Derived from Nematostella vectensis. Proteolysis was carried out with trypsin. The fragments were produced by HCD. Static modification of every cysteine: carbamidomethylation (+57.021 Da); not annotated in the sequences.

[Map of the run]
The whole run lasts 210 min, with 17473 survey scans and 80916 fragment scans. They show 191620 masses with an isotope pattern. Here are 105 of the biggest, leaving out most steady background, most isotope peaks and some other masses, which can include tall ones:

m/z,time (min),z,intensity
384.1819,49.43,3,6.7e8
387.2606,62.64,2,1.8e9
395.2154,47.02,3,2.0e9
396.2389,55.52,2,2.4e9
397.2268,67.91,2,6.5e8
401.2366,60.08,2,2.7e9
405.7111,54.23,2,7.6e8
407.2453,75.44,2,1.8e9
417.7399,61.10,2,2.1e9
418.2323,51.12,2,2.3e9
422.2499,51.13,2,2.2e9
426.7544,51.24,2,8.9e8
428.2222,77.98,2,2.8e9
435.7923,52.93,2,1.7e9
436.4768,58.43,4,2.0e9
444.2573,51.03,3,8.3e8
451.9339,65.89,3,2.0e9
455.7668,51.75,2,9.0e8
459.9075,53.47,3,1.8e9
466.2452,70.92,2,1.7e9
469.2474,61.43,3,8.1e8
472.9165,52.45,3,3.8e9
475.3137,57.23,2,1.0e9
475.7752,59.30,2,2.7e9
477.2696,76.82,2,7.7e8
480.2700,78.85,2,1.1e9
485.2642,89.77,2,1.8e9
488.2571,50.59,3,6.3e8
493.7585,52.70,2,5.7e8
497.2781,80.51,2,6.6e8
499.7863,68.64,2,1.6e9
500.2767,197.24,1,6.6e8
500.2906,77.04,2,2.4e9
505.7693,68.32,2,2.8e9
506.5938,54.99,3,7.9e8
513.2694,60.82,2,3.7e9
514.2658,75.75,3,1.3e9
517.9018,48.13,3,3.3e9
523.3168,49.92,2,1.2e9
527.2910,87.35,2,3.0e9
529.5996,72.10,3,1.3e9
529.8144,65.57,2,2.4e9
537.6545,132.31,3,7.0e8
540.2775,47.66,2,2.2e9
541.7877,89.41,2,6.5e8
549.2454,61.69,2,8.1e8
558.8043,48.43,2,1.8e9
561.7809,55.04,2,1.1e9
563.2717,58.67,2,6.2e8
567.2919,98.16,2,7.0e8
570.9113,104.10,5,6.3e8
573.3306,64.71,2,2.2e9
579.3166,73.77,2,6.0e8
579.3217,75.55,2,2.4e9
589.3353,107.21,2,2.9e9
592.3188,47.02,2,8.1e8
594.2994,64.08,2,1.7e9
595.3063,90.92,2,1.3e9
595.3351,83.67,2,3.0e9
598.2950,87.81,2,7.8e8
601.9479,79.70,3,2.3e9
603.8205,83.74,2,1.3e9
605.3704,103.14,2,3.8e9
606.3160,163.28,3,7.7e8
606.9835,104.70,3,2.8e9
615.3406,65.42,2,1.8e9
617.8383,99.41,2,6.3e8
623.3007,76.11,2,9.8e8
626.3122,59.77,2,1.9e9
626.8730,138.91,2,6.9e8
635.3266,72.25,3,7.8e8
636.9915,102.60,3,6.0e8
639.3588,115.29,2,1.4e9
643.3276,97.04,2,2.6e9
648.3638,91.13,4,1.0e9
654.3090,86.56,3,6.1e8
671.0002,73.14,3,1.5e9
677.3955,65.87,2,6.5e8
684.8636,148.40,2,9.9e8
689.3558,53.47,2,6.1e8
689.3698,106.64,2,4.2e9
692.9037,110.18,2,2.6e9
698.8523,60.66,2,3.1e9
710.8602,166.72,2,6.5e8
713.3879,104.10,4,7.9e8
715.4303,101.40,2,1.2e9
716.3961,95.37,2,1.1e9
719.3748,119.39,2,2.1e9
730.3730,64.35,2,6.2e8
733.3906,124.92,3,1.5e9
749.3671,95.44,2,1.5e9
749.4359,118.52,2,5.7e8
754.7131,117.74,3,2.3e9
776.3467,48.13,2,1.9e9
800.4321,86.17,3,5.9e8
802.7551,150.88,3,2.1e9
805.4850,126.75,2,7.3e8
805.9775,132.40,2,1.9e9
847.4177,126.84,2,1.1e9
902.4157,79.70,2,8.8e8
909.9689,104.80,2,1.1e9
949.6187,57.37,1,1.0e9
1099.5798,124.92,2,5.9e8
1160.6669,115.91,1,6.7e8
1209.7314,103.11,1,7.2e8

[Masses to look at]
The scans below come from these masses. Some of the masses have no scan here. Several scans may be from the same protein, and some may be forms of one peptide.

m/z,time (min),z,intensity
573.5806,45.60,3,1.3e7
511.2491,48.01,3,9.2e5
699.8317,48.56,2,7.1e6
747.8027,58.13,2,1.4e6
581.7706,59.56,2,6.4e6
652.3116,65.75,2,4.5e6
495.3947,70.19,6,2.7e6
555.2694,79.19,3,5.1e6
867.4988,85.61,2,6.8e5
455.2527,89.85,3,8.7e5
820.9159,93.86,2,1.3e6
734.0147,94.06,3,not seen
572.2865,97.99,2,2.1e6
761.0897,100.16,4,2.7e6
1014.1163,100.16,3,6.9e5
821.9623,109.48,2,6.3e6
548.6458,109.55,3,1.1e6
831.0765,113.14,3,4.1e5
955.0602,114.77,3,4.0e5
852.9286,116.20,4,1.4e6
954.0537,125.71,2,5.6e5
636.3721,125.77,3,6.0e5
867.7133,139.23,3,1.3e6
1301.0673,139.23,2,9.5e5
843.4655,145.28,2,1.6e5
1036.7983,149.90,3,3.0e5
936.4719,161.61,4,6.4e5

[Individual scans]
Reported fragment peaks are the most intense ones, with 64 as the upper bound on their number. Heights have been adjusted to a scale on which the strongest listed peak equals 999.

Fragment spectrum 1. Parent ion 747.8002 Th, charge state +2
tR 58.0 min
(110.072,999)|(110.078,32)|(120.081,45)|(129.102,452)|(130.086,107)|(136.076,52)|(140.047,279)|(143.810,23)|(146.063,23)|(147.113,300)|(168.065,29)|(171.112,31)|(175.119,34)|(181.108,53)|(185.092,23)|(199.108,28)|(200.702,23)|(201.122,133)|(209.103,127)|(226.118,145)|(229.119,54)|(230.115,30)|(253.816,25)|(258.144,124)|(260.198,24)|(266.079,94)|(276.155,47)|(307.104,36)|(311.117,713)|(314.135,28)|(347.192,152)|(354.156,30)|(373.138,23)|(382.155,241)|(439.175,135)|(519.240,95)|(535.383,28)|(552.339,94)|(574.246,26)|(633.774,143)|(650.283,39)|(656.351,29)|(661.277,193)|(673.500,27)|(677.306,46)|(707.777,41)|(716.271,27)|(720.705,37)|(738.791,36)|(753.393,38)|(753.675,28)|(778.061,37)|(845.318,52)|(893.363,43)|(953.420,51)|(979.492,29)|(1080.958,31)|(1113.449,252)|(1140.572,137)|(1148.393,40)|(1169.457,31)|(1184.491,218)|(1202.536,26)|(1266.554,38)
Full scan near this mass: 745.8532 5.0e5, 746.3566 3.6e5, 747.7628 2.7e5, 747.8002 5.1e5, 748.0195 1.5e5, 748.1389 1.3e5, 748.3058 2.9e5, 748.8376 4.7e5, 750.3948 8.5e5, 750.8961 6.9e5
Fragment annotation:
m/z 110.072: imm(H)
m/z 129.102: y1-H2O
m/z 130.086: y1-NH3
m/z 136.076: imm(Y)
m/z 146.063: a1
m/z 147.113: y1
m/z 181.108: int HA-CO
m/z 209.103: int HA
m/z 258.144: y2-H2O
m/z 276.155: y2
m/z 311.117: b2
m/z 347.192: y3
m/z 354.156: a3
m/z 382.155: b3
m/z 439.175: b4
m/z 519.240: y5
m/z 650.283: y6
m/z 661.277: y12++
m/z 716.271: b6
m/z 738.791: precursor-H2O++
m/z 845.318: b7
m/z 893.363: y8
m/z 1113.449: y10
m/z 1184.491: y11
Ranked matches:
1) [Acetyl]-MHAGYNEMGDAEK (99%)
From: Uncharacterized protein (NEMVEDRAFT_v1g189239, A7SFG5)

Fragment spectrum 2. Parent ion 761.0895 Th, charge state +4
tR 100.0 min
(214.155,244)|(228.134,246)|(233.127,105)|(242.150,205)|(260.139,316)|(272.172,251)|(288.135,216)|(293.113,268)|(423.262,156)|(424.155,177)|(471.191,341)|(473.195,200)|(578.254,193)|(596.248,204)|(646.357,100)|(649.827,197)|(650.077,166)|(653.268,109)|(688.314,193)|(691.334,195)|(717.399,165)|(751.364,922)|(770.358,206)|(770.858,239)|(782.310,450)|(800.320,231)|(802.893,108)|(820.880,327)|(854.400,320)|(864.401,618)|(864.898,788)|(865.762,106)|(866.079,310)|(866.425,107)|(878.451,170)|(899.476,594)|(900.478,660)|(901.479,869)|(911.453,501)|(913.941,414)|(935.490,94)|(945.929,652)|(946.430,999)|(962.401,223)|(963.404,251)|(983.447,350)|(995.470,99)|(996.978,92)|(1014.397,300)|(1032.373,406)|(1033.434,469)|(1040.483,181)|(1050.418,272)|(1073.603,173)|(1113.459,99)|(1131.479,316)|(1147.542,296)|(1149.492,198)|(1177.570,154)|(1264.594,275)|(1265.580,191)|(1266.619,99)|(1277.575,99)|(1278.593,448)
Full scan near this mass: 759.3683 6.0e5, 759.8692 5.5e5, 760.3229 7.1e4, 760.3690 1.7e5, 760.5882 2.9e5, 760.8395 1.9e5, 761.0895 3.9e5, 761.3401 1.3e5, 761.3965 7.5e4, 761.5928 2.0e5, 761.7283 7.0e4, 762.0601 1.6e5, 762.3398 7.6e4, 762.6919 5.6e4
Fragment annotation:
m/z 423.262: y3
m/z 473.195: b8-H2O++
m/z 596.248: b5-H2O
m/z 653.268: b6-H2O
m/z 688.314: y11-NH3++
m/z 770.358: y12++
m/z 770.858: y12++ iso1
m/z 782.310: b7-H2O
m/z 800.320: b7
m/z 820.880: y13++
m/z 864.401: y14++
m/z 864.898: y14++ iso1
m/z 911.453: y7
m/z 945.929: y15++
m/z 946.430: y15++ iso1
m/z 995.470: y16++
m/z 1040.483: y8
m/z 1050.418: b9
m/z 1113.459: b19++
m/z 1131.479: b10-H2O
m/z 1149.492: b10
m/z 1177.570: y9
m/z 1264.594: y10
Ranked matches:
1) ESPHYGEYSVYSTFQSHEPEFDYLK with an M+2 precursor (99%)
From: Serine/threonine-protein phosphatase 2A 55 kDa regulatory subunit B (NEMVEDRAFT_v1g192352, A7SQ97)

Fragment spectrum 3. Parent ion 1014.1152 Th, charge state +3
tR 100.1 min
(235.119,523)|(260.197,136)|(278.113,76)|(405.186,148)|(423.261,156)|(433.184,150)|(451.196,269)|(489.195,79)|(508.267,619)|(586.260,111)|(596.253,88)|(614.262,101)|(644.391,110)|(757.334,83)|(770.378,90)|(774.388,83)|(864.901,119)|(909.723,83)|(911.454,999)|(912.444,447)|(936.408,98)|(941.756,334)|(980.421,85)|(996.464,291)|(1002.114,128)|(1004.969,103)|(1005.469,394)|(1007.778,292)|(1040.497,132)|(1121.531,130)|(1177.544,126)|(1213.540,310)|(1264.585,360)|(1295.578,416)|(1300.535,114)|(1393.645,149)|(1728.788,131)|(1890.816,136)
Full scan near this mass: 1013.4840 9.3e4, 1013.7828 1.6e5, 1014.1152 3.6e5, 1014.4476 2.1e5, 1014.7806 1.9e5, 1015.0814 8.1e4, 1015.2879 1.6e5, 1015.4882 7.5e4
Fragment annotation:
m/z 235.119: int PH
m/z 260.197: y2
m/z 423.261: y3
m/z 433.184: b4-H2O
m/z 451.196: b4
m/z 586.260: a5
m/z 596.253: b5-H2O
m/z 614.262: b5
m/z 864.901: y14++
m/z 911.454: y7
m/z 1040.497: y8
m/z 1177.544: y9
m/z 1264.585: y10
m/z 1295.578: y21++
m/z 1300.535: b22-H2O++
m/z 1393.645: y11
m/z 1728.788: y14
Ranked matches:
1) ESPHYGEYSVYSTFQ[Deamidated]SHEPEFDYLK (70%)
2) ESPHYGEYSVYSTFQSHEPEFDYLK with an M+1 precursor (15%)
Either deamidation, or the instrument picked a heavier isotope.
From: Serine/threonine-protein phosphatase 2A 55 kDa regulatory subunit B (NEMVEDRAFT_v1g192352, A7SQ97)

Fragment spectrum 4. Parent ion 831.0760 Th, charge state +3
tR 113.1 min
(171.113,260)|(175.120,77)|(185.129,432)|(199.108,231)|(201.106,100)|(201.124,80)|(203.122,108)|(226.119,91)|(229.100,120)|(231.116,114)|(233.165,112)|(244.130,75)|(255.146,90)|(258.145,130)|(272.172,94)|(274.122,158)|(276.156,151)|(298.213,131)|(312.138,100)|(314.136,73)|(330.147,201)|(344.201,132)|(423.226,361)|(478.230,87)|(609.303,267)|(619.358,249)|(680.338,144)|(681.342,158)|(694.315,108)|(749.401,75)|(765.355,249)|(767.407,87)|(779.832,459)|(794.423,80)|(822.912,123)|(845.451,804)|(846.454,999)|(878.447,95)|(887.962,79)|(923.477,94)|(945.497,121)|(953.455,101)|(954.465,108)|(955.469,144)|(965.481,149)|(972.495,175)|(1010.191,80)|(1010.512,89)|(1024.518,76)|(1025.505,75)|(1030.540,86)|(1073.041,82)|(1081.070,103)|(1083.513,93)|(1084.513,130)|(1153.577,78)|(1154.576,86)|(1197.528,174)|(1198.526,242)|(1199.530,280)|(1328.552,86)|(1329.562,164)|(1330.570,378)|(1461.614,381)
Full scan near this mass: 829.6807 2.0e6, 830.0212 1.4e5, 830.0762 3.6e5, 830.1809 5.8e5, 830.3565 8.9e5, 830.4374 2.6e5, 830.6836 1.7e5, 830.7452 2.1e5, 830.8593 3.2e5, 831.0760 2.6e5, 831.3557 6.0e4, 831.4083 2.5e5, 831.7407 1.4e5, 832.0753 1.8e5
Fragment annotation:
m/z 203.122: a2
m/z 231.116: b2
m/z 344.201: b3
m/z 694.315: y6
m/z 765.355: y7
m/z 767.407: b7-NH3
m/z 878.447: y8
m/z 965.481: y9
Ranked matches:
1) MVLVQNVLEDQEQSLANTSNMK (90%)
From: Uncharacterized protein (NEMVEDRAFT_v1g205929, A7S2U5)

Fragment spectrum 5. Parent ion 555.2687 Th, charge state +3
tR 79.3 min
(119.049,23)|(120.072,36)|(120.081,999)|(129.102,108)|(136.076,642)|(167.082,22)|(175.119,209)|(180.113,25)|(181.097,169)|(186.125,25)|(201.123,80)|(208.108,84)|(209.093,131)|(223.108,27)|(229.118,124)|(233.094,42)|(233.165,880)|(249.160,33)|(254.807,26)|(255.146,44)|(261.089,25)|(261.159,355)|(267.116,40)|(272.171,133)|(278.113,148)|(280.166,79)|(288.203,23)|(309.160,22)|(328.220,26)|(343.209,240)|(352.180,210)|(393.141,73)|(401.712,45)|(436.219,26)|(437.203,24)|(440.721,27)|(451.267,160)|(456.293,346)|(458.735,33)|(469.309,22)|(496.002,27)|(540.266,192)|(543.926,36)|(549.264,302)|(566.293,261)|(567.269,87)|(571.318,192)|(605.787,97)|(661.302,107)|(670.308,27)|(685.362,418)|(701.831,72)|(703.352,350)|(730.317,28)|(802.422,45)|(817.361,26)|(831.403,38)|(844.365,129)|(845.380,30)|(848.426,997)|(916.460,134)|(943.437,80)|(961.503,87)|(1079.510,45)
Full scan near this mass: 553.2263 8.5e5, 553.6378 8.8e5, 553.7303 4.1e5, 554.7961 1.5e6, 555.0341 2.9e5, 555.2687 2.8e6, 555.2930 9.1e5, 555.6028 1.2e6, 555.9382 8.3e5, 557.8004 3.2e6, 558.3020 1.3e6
Fragment annotation:
m/z 136.076: imm(Y)
m/z 175.119: y1
m/z 208.108: b2-H2O
m/z 209.093: b2-NH3
m/z 288.203: y2
m/z 352.180: y5++
m/z 401.712: y6++
m/z 436.219: b4-H2O
m/z 437.203: b4-NH3
m/z 451.267: y3
m/z 458.735: y7++
m/z 540.266: y8++
m/z 549.264: precursor-H2O+++
m/z 566.293: y4
m/z 605.787: y9++
m/z 661.302: y10-H2O++
m/z 670.308: y10++
m/z 703.352: y5
m/z 730.317: b6-H2O
m/z 802.422: y6
m/z 844.365: b7-H2O
m/z 916.460: y7
m/z 943.437: b8-H2O
Ranked matches:
1) QPVEMYNVHDYLR (99%)
From: Serine/threonine-protein phosphatase 2A 55 kDa regulatory subunit B (NEMVEDRAFT_v1g192352, A7SQ97)

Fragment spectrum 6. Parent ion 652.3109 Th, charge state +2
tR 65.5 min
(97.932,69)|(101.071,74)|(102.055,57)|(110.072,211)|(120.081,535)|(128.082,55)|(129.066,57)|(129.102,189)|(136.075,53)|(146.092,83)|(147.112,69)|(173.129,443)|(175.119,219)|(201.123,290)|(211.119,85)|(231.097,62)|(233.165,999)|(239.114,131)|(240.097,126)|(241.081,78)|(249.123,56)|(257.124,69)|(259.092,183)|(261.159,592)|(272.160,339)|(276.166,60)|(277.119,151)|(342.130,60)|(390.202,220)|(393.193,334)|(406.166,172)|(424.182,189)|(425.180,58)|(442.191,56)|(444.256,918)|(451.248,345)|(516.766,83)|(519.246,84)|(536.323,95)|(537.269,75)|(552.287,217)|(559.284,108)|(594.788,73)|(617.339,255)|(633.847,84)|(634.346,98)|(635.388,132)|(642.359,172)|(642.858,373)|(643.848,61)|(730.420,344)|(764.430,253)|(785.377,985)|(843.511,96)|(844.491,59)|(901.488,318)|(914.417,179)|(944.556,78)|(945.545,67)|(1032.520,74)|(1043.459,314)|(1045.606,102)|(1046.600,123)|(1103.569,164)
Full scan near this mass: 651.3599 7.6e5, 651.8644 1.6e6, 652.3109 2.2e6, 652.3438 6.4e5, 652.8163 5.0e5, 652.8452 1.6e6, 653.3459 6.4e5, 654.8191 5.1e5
Fragment annotation:
m/z 102.055: imm(E)
m/z 120.081: imm(F)
m/z 175.119: y1
m/z 231.097: int EE-CO
m/z 233.165: a2
m/z 241.081: int EE-H2O
m/z 249.123: int FE-CO
m/z 259.092: int EE
m/z 261.159: b2
m/z 276.166: y2
m/z 277.119: int FE
m/z 342.130: int PED
m/z 390.202: b3
m/z 393.193: y7++
m/z 444.256: y4
m/z 519.246: b4
m/z 559.284: y5
m/z 785.377: y7
m/z 914.417: y8
m/z 1043.459: y9
Ranked matches:
1) LFEEPEDPATR (99%)
From: Serine/threonine-protein phosphatase 2A 55 kDa regulatory subunit B (NEMVEDRAFT_v1g192352, A7SQ97)

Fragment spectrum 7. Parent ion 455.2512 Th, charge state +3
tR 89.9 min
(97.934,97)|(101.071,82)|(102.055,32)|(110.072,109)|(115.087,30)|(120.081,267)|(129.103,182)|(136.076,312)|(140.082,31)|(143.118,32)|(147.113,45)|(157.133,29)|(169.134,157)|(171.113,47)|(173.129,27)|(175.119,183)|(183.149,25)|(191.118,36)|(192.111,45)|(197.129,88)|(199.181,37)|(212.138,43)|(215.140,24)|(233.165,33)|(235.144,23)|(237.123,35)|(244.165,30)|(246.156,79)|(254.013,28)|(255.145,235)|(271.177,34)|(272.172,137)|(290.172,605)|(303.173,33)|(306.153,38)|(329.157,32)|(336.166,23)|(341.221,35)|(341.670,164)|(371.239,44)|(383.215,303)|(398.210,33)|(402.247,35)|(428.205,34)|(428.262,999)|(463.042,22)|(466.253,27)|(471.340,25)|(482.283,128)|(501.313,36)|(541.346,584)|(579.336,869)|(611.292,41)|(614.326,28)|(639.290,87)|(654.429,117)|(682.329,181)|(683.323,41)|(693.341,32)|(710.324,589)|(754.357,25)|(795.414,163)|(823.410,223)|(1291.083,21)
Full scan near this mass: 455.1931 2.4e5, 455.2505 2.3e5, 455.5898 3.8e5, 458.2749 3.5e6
Fragment annotation:
m/z 120.081: imm(F)
m/z 136.076: imm(Y)
m/z 143.118: int LG-CO
m/z 169.134: int VP-CO
m/z 171.113: int LG
m/z 175.119: y1
m/z 197.129: int VP
m/z 255.145: y2-NH3
m/z 271.177: y5++
m/z 272.172: y2
m/z 329.157: b3
m/z 371.239: y3
m/z 428.262: y4
m/z 541.346: y5
m/z 611.292: a5
m/z 639.290: b5
m/z 654.429: y6
m/z 682.329: a6
m/z 710.324: b6
m/z 795.414: a7
m/z 823.410: b7
Ranked matches:
1) GRDFYAILGVPR (90%)
From: J domain-containing protein (NEMVEDRAFT_v1g182231, A7RUW4)

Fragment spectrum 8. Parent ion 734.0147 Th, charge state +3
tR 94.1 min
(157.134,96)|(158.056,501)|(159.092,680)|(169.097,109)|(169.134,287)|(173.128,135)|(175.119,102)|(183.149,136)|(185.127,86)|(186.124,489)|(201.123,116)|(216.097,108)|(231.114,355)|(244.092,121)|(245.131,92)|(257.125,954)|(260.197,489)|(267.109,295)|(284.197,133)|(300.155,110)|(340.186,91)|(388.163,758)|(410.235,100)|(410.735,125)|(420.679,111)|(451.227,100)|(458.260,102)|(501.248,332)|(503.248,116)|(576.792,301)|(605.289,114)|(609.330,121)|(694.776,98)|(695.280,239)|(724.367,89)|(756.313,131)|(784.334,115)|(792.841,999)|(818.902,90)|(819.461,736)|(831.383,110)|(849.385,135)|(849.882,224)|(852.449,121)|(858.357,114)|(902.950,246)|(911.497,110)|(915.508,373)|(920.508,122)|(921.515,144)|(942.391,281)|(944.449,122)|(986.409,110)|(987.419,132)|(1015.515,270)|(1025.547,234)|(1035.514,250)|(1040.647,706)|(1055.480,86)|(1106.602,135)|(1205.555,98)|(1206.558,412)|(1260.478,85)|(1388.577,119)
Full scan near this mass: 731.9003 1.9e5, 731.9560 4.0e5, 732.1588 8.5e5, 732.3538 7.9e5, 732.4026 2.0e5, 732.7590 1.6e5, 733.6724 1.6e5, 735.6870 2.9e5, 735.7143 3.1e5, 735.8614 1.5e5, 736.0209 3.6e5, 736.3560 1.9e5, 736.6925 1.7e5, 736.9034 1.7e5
Fragment annotation: nothing assigned
Ranked matches: none found

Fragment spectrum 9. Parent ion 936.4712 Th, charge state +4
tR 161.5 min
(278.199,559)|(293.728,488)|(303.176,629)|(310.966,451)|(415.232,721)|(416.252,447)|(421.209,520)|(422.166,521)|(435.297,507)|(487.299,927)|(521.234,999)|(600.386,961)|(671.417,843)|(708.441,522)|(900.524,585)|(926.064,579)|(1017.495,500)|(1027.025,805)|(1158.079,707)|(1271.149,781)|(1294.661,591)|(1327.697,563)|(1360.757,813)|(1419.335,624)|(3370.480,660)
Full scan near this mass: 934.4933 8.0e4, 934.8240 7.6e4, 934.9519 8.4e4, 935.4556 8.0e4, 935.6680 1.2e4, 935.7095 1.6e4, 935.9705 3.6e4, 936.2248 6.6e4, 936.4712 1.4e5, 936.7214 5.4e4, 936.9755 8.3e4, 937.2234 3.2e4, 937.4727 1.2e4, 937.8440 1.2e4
Fragment annotation: nothing assigned
Ranked matches: unidentified

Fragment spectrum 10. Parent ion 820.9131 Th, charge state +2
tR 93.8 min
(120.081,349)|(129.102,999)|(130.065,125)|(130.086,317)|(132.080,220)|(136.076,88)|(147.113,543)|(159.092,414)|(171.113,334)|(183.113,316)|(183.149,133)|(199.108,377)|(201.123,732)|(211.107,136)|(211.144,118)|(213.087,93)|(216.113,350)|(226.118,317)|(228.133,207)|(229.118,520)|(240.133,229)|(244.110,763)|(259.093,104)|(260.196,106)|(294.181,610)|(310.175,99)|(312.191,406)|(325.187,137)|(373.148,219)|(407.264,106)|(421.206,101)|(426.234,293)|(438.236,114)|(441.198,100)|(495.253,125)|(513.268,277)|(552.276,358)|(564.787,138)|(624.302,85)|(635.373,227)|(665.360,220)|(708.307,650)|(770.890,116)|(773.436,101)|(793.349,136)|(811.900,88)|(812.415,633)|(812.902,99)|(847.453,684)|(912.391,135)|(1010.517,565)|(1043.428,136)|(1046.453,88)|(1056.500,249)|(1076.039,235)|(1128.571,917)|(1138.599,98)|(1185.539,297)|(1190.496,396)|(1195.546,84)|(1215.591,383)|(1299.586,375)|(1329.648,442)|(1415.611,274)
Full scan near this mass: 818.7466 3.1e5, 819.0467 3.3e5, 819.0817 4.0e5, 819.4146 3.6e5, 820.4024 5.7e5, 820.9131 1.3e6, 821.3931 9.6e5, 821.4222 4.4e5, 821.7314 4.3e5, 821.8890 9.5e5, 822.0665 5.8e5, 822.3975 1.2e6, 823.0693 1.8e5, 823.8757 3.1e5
Fragment annotation:
m/z 129.102: y1-H2O
m/z 130.086: y1-NH3
m/z 147.113: y1
m/z 159.092: imm(W)
m/z 171.113: a2
m/z 199.108: b2
m/z 260.196: y2
m/z 294.181: b3-H2O
m/z 312.191: b3
m/z 325.187: int PLN
m/z 426.234: b4
m/z 495.253: b5-H2O
m/z 513.268: b5
m/z 564.787: y9++
m/z 773.436: y6
m/z 811.900: precursor-H2O++
m/z 812.415: precursor-NH3++
m/z 1128.571: y9
m/z 1195.546: b11
m/z 1215.591: y10
m/z 1329.648: y11
Ranked matches:
1) TPLNSPEEVNNWLK (90%)
From: DUF1907 domain-containing protein (NEMVEDRAFT_v1g110650, A7SA42)

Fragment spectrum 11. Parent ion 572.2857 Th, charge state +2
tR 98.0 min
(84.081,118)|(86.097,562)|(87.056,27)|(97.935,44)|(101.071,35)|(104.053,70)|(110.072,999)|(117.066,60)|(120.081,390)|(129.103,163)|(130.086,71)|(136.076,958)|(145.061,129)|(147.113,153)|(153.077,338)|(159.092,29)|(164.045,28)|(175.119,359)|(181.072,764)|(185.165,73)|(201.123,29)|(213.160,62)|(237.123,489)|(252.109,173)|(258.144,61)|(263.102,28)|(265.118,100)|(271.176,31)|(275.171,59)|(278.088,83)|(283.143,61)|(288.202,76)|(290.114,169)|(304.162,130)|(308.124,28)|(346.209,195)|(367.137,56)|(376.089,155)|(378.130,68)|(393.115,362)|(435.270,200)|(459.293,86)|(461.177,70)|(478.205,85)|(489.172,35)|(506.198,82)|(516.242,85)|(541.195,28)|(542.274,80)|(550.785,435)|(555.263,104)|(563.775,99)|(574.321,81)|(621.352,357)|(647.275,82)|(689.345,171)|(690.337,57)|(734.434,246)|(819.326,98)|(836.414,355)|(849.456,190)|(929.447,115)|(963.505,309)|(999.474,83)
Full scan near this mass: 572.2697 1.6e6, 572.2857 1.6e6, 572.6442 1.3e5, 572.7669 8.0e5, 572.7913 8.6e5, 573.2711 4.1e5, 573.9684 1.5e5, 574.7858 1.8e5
Fragment annotation:
m/z 86.097: imm(L/I)
m/z 87.056: imm(N)
m/z 110.072: imm(H)
m/z 120.081: imm(F)
m/z 153.077: a1
m/z 159.092: imm(W)
m/z 175.119: y1
m/z 181.072: b1
m/z 271.176: y2-NH3
m/z 278.088: b2-NH3
m/z 288.202: y2
m/z 393.115: b3-NH3
m/z 435.270: y3
m/z 506.198: b4-NH3
m/z 563.775: precursor-NH3++
m/z 621.352: y4
m/z 734.434: y5
m/z 849.456: y6
m/z 963.505: y7
Ranked matches:
1) [Carbamyl]-HNDIWFIR (90%)
From: HEBP2 protein (NEMVEDRAFT_v1g125664, A7SP48)

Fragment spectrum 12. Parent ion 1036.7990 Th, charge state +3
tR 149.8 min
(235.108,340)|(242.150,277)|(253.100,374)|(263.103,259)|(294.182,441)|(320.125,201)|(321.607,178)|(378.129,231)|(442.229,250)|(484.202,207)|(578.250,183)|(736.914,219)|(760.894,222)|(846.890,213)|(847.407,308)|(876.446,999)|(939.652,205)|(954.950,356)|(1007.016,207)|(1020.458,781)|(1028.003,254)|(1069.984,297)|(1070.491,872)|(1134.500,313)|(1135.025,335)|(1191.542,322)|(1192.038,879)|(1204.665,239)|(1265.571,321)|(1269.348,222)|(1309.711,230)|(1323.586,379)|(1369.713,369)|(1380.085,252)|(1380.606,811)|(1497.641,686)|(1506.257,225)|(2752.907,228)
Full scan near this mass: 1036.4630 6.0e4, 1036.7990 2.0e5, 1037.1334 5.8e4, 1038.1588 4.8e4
Fragment annotation:
m/z 235.108: int SF
m/z 263.103: int FD
m/z 294.182: y2
m/z 378.129: int FDD
m/z 484.202: int PQEE
m/z 578.250: b5
m/z 846.890: y13++
m/z 876.446: y7
m/z 954.950: y15++
m/z 1020.458: y16++
m/z 1069.984: y17++
m/z 1070.491: y17++ iso1
m/z 1134.500: y18++
m/z 1192.038: y19++
m/z 1265.571: y20++
m/z 1380.606: y22++
m/z 1497.641: y24++
Ranked matches:
1) ISFDDFN[Deamidated]EVMTDWMLDRDPQEEVFK with an M+1 precursor (75%)
2) ISFDDFNEVMTDWMLDRDPQEEVFK with an M+2 precursor (10%)
Either deamidation, or the instrument picked a heavier isotope.
From: EF-hand domain-containing protein (NEMVEDRAFT_v1g226527, A7RU39)

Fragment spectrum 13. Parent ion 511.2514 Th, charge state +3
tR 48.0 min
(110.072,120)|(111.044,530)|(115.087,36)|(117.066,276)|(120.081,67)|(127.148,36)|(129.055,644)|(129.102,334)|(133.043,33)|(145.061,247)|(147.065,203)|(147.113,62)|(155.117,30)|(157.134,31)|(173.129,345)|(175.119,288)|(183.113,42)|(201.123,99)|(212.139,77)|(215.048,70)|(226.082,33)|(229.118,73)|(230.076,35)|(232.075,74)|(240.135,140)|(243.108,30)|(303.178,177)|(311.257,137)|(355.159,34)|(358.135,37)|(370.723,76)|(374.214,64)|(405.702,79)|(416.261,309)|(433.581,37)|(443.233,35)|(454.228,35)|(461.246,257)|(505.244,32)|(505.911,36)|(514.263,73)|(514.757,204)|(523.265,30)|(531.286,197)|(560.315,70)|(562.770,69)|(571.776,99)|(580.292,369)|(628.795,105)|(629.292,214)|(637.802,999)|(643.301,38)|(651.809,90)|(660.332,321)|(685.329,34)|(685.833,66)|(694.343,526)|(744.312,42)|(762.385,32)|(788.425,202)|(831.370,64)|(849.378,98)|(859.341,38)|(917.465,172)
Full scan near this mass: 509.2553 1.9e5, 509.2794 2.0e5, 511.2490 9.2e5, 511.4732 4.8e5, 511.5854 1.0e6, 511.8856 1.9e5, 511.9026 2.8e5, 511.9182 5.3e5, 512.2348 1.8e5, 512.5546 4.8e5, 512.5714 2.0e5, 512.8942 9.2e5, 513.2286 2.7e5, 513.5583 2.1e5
Fragment annotation:
m/z 117.066: a2
m/z 145.061: b2
m/z 173.129: int SL-CO
m/z 175.119: y1
m/z 183.113: int SL-H2O
m/z 201.123: int SL
m/z 229.118: int LD
m/z 230.076: int DN
m/z 240.135: b3-H2O
m/z 243.108: int NQ
m/z 303.178: y2
m/z 355.159: b4-H2O
m/z 358.135: int DNQ
m/z 416.261: y3
m/z 505.244: precursor-H2O+++
m/z 514.263: y4-NH3
m/z 514.757: y8-NH3++
m/z 523.265: y8++
m/z 531.286: y4
m/z 571.776: y9-NH3++
m/z 580.292: y9++
m/z 628.795: y10-H2O++
m/z 629.292: y10-NH3++
m/z 637.802: y10++
m/z 643.301: y5-NH3
m/z 660.332: y5
m/z 685.329: y11-H2O++
m/z 685.833: y11-NH3++
m/z 694.343: y11++
m/z 744.312: b7
m/z 788.425: y6
m/z 917.465: y7
Ranked matches:
1) GSLDNQEKEDIQR (99%)
From: J domain-containing protein (NEMVEDRAFT_v1g182231, A7RUW4)

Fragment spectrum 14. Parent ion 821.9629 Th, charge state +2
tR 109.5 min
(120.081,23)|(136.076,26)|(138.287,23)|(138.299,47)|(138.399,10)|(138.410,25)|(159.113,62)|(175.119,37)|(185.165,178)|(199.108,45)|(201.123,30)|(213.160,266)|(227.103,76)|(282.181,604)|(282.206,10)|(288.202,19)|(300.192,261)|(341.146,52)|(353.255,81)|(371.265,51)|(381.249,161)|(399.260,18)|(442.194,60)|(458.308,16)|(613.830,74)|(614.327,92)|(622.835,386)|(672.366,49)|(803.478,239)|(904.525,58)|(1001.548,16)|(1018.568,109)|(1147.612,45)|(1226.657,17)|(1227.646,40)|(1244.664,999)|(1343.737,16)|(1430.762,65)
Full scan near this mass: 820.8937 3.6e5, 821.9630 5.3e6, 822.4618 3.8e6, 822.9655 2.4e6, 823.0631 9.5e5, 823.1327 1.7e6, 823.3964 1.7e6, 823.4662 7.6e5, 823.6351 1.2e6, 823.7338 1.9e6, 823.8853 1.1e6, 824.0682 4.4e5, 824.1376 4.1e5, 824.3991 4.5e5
Fragment annotation:
m/z 120.081: imm(F)
m/z 175.119: y1
m/z 185.165: a2
m/z 199.108: int TP
m/z 201.123: int LS
m/z 213.160: b2
m/z 227.103: int PE
m/z 282.181: b3-H2O
m/z 288.202: y2
m/z 300.192: b3
m/z 341.146: int PEN
m/z 371.265: a4
m/z 381.249: b4-H2O
m/z 399.260: b4
m/z 442.194: int PENT
m/z 458.308: y4
m/z 613.830: y11-H2O++
m/z 614.327: y11-NH3++
m/z 622.835: y11++
m/z 672.366: y12++
m/z 803.478: y7
m/z 904.525: y8
m/z 1001.548: y9-NH3
m/z 1018.568: y9
m/z 1147.612: y10
m/z 1226.657: y11-H2O
m/z 1227.646: y11-NH3
m/z 1244.664: y11
m/z 1343.737: y12
m/z 1430.762: y13
Ranked matches:
1) VLSVPENTPFTAVLR (99%)
From: Ubiquitin-fold modifier 1 (NEMVEDRAFT_v1g87714, A7RN57)

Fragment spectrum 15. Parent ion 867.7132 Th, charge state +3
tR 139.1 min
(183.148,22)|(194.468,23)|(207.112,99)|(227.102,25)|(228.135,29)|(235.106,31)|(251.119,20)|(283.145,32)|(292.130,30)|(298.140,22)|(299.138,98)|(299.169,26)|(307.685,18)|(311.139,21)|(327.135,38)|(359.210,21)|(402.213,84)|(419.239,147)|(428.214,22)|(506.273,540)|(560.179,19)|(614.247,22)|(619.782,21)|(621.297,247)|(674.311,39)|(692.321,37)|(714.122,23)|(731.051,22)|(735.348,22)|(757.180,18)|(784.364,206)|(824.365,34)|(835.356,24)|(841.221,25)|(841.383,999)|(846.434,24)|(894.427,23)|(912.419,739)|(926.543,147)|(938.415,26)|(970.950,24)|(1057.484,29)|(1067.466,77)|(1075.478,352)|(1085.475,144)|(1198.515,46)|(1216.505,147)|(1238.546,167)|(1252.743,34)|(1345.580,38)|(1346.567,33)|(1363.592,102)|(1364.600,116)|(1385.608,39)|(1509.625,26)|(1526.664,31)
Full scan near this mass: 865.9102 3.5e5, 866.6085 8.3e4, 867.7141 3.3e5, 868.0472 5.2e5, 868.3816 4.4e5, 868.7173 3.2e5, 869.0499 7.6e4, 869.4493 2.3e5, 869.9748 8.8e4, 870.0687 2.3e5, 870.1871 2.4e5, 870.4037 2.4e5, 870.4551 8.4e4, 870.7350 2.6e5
Fragment annotation:
m/z 207.112: int YA-CO
m/z 228.135: int GLG
m/z 235.106: int YA
m/z 283.145: int FY-CO
m/z 292.130: int YAG
m/z 299.138: int YY-CO
m/z 299.169: b4
m/z 311.139: int FY
m/z 327.135: int YY
m/z 402.213: y3-NH3
m/z 419.239: y3
m/z 428.214: b5
m/z 506.273: y4
m/z 619.782: y10++
m/z 621.297: y5
m/z 674.311: b7-H2O
m/z 692.321: b7
m/z 784.364: y6
m/z 824.365: y7-NH3
m/z 841.383: y7
m/z 894.427: y8-H2O
m/z 912.419: y8
m/z 938.415: b9-H2O
m/z 1057.484: y9-H2O
m/z 1067.466: b10-H2O
m/z 1075.478: y9
m/z 1085.475: b10
m/z 1198.515: b11-H2O
m/z 1216.505: b11
m/z 1238.546: y10
m/z 1345.580: b12-H2O
m/z 1363.592: b12
m/z 1364.600: b12 iso1
m/z 1385.608: y11
m/z 1526.664: b13
Ranked matches:
1) AGLGETYYTEMFYYAGYDSPFR (99%)
From: HEBP2 protein (NEMVEDRAFT_v1g125664, A7SP48)

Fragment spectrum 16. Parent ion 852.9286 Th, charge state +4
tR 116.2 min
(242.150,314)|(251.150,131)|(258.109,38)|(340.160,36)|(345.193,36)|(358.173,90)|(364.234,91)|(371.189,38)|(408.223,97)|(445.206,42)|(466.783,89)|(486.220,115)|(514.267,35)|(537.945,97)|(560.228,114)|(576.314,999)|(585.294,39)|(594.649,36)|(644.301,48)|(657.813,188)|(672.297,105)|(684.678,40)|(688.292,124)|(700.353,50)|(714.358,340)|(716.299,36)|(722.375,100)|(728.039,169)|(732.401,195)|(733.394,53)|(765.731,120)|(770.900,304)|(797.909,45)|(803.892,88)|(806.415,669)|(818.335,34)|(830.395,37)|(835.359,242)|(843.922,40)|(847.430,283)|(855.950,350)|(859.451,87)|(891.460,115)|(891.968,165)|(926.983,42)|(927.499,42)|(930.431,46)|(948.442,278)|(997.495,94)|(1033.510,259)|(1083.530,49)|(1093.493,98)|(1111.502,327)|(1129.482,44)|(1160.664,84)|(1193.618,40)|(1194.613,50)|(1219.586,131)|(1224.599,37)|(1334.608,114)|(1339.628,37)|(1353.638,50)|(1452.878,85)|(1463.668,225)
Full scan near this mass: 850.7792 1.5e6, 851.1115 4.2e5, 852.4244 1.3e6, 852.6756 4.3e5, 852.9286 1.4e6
Fragment annotation:
m/z 242.150: int AVA
m/z 251.150: int LH
m/z 340.160: y3-H2O
m/z 358.173: y3
m/z 364.234: b3
m/z 445.206: y4
m/z 514.267: b13+++
m/z 537.945: b14+++
m/z 560.228: y5
m/z 594.649: b16+++
m/z 657.813: b11++
m/z 688.292: y6
m/z 714.358: b12++
m/z 728.039: b20+++
m/z 765.731: b21+++
m/z 770.900: b13++
m/z 797.909: b14-NH3++
m/z 806.415: b14++
m/z 818.335: y7-NH3
m/z 835.359: y7
m/z 847.430: b15-NH3++
m/z 855.950: b15++
m/z 859.451: b7
m/z 891.460: b16++
m/z 891.968: b16++ iso1
m/z 926.983: b17++
m/z 930.431: y8-H2O
m/z 948.442: y8
m/z 1093.493: y9-H2O
m/z 1111.502: y9
m/z 1224.599: y10
Ranked matches:
1) ILHTAWHPNEDIIAVAATNNLYLFQDSHTT with an M+3 precursor (85%)
2) ILHTAWHPNEDIIAVAATNN[Deamidated]LYLFQDSHTT with an M+2 precursor (5%)
Either deamidation, or the instrument picked a heavier isotope.
From: Serine/threonine-protein phosphatase 2A 55 kDa regulatory subunit B (NEMVEDRAFT_v1g192352, A7SQ97)

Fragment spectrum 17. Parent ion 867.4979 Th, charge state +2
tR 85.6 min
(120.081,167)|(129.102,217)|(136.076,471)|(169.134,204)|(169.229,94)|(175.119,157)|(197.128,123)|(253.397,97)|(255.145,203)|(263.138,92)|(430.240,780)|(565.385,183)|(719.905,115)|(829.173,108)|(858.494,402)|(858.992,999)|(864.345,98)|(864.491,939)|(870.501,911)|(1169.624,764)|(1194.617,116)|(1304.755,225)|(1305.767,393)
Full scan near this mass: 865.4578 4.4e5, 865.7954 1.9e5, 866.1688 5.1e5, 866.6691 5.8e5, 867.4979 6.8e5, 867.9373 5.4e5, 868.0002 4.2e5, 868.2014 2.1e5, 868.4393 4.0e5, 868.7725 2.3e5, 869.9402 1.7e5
Fragment annotation:
m/z 169.134: a2
m/z 175.119: y1
m/z 197.128: b2
m/z 255.145: y2-NH3
m/z 430.240: y4
m/z 565.385: b5
m/z 719.905: y13++
m/z 858.494: precursor-H2O++
m/z 858.992: precursor-NH3++
m/z 864.491: b8
m/z 870.501: y8
m/z 1169.624: y11
m/z 1304.755: b12
Ranked matches:
1) VPVLRPSDLVVEASPR (90%)
From: Serine/threonine-protein phosphatase 2A 55 kDa regulatory subunit B (NEMVEDRAFT_v1g192352, A7SQ97)

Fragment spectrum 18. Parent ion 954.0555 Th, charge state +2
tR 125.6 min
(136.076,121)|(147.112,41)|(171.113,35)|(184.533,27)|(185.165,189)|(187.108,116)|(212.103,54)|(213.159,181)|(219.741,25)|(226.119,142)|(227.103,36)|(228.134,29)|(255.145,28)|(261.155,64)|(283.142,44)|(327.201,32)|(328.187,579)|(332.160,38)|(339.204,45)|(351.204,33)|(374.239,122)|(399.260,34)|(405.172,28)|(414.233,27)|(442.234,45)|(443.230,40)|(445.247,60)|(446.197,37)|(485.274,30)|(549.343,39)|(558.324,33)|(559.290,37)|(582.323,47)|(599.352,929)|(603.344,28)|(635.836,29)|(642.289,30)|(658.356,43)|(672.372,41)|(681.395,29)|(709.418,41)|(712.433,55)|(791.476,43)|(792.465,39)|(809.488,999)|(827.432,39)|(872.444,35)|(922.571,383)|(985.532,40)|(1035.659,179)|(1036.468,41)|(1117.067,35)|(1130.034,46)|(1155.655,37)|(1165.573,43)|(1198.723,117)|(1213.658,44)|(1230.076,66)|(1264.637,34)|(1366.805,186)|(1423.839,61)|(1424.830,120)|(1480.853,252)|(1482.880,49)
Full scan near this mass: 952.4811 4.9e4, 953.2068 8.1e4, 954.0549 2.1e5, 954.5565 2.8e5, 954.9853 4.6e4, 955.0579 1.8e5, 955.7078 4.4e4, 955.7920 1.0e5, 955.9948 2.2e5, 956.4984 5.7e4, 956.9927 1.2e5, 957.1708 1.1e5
Fragment annotation:
m/z 136.076: imm(Y)
m/z 147.112: y1
m/z 185.165: a2
m/z 212.103: int GGP
m/z 213.159: b2
m/z 226.119: int PQ
m/z 228.134: int LN
m/z 261.155: y2
m/z 283.142: int GGPA
m/z 328.187: b3
m/z 332.160: int PAY
m/z 339.204: int LPQ
m/z 374.239: y3
m/z 445.247: int PAYL
m/z 485.274: y4-NH3
m/z 549.343: int PLPQL
m/z 558.324: int PAYLL
m/z 582.323: y5-NH3
m/z 599.352: y5
m/z 712.433: y6
m/z 792.465: y7-NH3
m/z 809.488: y7
m/z 872.444: b9
m/z 922.571: y8
m/z 985.532: b10
m/z 1035.659: y9
m/z 1198.723: y10
m/z 1366.805: y12
m/z 1423.839: y13
m/z 1480.853: y14
Ranked matches:
1) IVDVGGPAYLLPLPQLNK (99%)
From: DUF1907 domain-containing protein (NEMVEDRAFT_v1g110650, A7SA42)

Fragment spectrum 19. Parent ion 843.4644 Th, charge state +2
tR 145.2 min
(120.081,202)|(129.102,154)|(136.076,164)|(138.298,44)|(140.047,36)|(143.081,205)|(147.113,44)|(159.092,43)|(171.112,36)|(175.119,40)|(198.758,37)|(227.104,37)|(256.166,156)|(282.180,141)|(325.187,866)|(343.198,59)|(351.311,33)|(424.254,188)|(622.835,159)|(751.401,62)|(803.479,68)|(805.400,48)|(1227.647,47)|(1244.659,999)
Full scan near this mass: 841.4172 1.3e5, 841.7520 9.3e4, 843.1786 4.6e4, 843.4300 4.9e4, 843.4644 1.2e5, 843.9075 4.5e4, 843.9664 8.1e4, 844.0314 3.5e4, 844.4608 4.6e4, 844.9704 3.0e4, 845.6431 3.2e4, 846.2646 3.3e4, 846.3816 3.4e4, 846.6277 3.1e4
Fragment annotation:
m/z 120.081: imm(F)
m/z 143.081: b1
m/z 171.112: int AV
m/z 175.119: y1
m/z 227.104: int PE
m/z 256.166: b2
m/z 325.187: b3-H2O
m/z 343.198: b3
m/z 424.254: b4-H2O
m/z 622.835: y11++
m/z 803.479: y7
m/z 1227.647: y11-NH3
m/z 1244.659: y11
Ranked matches:
1) [Carbamyl]-VLSVPENTPFTAVLR (40%)
2) anything else (60%)
From: Ubiquitin-fold modifier 1 (NEMVEDRAFT_v1g87714, A7RN57), if the peptide is right

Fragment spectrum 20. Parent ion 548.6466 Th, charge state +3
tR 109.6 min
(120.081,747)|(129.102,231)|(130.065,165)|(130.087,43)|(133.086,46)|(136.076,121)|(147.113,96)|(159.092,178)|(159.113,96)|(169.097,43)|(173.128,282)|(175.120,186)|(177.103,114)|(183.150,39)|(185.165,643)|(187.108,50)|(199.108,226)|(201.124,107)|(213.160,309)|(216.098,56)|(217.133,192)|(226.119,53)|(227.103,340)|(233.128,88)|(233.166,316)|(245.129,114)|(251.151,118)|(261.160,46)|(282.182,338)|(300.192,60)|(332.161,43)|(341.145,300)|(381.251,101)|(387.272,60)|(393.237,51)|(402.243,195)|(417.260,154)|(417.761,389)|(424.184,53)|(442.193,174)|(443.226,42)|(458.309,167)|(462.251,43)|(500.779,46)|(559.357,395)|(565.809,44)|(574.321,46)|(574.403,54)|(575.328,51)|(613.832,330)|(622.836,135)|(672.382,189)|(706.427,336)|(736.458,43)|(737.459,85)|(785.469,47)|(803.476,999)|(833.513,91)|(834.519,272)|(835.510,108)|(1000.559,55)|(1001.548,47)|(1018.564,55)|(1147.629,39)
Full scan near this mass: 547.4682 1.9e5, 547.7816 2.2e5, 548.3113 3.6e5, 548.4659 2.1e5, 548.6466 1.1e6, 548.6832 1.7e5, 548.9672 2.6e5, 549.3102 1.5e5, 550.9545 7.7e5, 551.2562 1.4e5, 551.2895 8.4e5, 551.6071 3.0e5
Fragment annotation:
m/z 120.081: imm(F)
m/z 159.113: int SV-CO
m/z 169.097: int SV-H2O
m/z 173.128: int LS-CO
m/z 175.120: y1
m/z 185.165: a2
m/z 187.108: int SV
m/z 199.108: int TP
m/z 201.124: int LS
m/z 213.160: b2
m/z 216.098: int NT
m/z 217.133: int PF-CO
m/z 227.103: int PE
m/z 245.129: int PF
m/z 282.182: b3-H2O
m/z 300.192: b3
m/z 341.145: int PEN
m/z 381.251: b4-H2O
m/z 387.272: y3
m/z 393.237: y7-H2O++
m/z 402.243: y7++
m/z 442.193: int PENT
m/z 458.309: y4
m/z 500.779: y9-H2O++
m/z 559.357: y5
m/z 613.832: y11-H2O++
m/z 622.836: y11++
m/z 706.427: y6
m/z 785.469: y7-H2O
m/z 803.476: y7
m/z 1000.559: y9-H2O
m/z 1001.548: y9-NH3
m/z 1018.564: y9
Ranked matches:
1) VLSVPENTPFTAVLR with an M+1 precursor (99%)
From: Ubiquitin-fold modifier 1 (NEMVEDRAFT_v1g87714, A7RN57)

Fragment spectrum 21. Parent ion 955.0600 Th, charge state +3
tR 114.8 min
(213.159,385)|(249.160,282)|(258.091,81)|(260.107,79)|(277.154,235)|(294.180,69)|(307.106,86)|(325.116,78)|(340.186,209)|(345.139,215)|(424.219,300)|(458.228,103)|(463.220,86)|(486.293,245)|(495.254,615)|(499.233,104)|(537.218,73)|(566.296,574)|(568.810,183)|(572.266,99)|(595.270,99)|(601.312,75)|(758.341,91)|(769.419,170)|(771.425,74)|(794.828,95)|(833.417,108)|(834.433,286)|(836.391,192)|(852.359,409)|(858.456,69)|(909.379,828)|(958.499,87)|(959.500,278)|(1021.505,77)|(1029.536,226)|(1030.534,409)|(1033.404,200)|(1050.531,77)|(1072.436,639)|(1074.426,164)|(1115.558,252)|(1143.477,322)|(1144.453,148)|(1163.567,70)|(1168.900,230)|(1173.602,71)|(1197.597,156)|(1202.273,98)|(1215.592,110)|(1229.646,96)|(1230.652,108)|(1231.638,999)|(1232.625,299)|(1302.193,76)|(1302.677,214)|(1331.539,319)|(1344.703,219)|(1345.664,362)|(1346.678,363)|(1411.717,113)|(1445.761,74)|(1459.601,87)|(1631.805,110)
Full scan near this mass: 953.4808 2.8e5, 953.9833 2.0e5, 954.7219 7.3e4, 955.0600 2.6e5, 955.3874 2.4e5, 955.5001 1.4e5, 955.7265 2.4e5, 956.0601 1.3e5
Fragment annotation:
m/z 260.107: int GMA
m/z 277.154: y2-NH3
m/z 294.180: y2
m/z 345.139: b4
m/z 458.228: b5
m/z 499.233: int PCLQ
m/z 572.266: b6
m/z 595.270: y5
m/z 758.341: b7
m/z 852.359: y7
m/z 909.379: y8
m/z 1033.404: b9
m/z 1072.436: y9
m/z 1143.477: y10
m/z 1331.539: y12
m/z 1459.601: y13
Ranked matches:
1) ASGEINWDCPCLQGMAYGPCGDEFK with an M+1 precursor (99%)
From: CHCH domain-containing protein (NEMVEDRAFT_v1g92546, A7RT66)

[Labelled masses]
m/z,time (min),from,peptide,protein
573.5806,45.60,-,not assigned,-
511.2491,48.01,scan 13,GSLDNQEKEDIQR,J domain-containing protein (A7RUW4)
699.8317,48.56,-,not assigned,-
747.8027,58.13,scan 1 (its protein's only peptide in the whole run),[Acetyl]-MHAGYNEMGDAEK,Uncharacterized protein (A7SFG5) (rests on one peptide)
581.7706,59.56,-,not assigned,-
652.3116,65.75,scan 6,LFEEPEDPATR,Serine/threonine-protein phosphatase 2A 55 kDa regulatory subunit B (A7SQ97)
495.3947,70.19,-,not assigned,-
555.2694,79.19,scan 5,QPVEMYNVHDYLR,Serine/threonine-protein phosphatase 2A 55 kDa regulatory subunit B (A7SQ97)
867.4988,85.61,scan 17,VPVLRPSDLVVEASPR,Serine/threonine-protein phosphatase 2A 55 kDa regulatory subunit B (A7SQ97)
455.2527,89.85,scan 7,GRDFYAILGVPR,J domain-containing protein (A7RUW4)
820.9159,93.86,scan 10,TPLNSPEEVNNWLK,DUF1907 domain-containing protein (A7SA42)
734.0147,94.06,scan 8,not assigned,-
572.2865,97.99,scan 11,[Carbamyl]-HNDIWFIR,HEBP2 protein (A7SP48)
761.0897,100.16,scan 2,ESPHYGEYSVYSTFQSHEPEFDYLK with an M+2 precursor,Serine/threonine-protein phosphatase 2A 55 kDa regulatory subunit B (A7SQ97)
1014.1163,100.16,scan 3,ESPHYGEYSVYSTFQ[Deamidated]SHEPEFDYLK (uncertain),Serine/threonine-protein phosphatase 2A 55 kDa regulatory subunit B (A7SQ97)
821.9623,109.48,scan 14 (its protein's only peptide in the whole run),VLSVPENTPFTAVLR,Ubiquitin-fold modifier 1 (A7RN57) (rests on one peptide)
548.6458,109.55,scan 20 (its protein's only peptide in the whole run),VLSVPENTPFTAVLR with an M+1 precursor,Ubiquitin-fold modifier 1 (A7RN57) (rests on one peptide)
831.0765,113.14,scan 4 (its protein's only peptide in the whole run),MVLVQNVLEDQEQSLANTSNMK,Uncharacterized protein (A7S2U5) (rests on one peptide)
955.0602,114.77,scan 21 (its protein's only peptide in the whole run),ASGEINWDCPCLQGMAYGPCGDEFK with an M+1 precursor,CHCH domain-containing protein (A7RT66) (rests on one peptide)
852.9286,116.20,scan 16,ILHTAWHPNEDIIAVAATNNLYLFQDSHTT with an M+3 precursor,Serine/threonine-protein phosphatase 2A 55 kDa regulatory subunit B (A7SQ97)
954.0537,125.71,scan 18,IVDVGGPAYLLPLPQLNK,DUF1907 domain-containing protein (A7SA42)
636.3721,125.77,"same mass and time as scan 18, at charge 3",IVDVGGPAYLLPLPQLNK,DUF1907 domain-containing protein (A7SA42)
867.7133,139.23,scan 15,AGLGETYYTEMFYYAGYDSPFR,HEBP2 protein (A7SP48)
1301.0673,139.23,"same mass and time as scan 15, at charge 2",AGLGETYYTEMFYYAGYDSPFR,HEBP2 protein (A7SP48)
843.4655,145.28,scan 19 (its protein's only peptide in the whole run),[Carbamyl]-VLSVPENTPFTAVLR (only a guess),"Ubiquitin-fold modifier 1 (A7RN57), if the peptide is right (rests on one peptide)"
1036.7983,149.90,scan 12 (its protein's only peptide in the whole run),ISFDDFN[Deamidated]EVMTDWMLDRDPQEEVFK with an M+1 precursor (uncertain),EF-hand domain-containing protein (A7RU39) (rests on one peptide)
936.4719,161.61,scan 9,not assigned,-

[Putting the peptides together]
- Scans 2, 3, 5, 6, 16 and 17: 5 peptides of Serine/threonine-protein phosphatase 2A 55 kDa regulatory subunit B (NEMVEDRAFT_v1g192352, A7SQ97). These scans cover residues 62-86, 152-167, 266-276, 316-328 and 417-446 of its 446 residues.
- Scans 7 and 13: 2 peptides of J domain-containing protein (NEMVEDRAFT_v1g182231, A7RUW4). These scans cover residues 23-34 and 330-342 of its 356 residues.
- Scans 10 and 18: 2 peptides of DUF1907 domain-containing protein (NEMVEDRAFT_v1g110650, A7SA42). These scans cover residues 40-57 and 202-215 of its 285 residues.
- Scans 11 and 15: 2 peptides of HEBP2 protein (NEMVEDRAFT_v1g125664, A7SP48). These scans cover residues 108-129 and 134-141 of its 145 residues.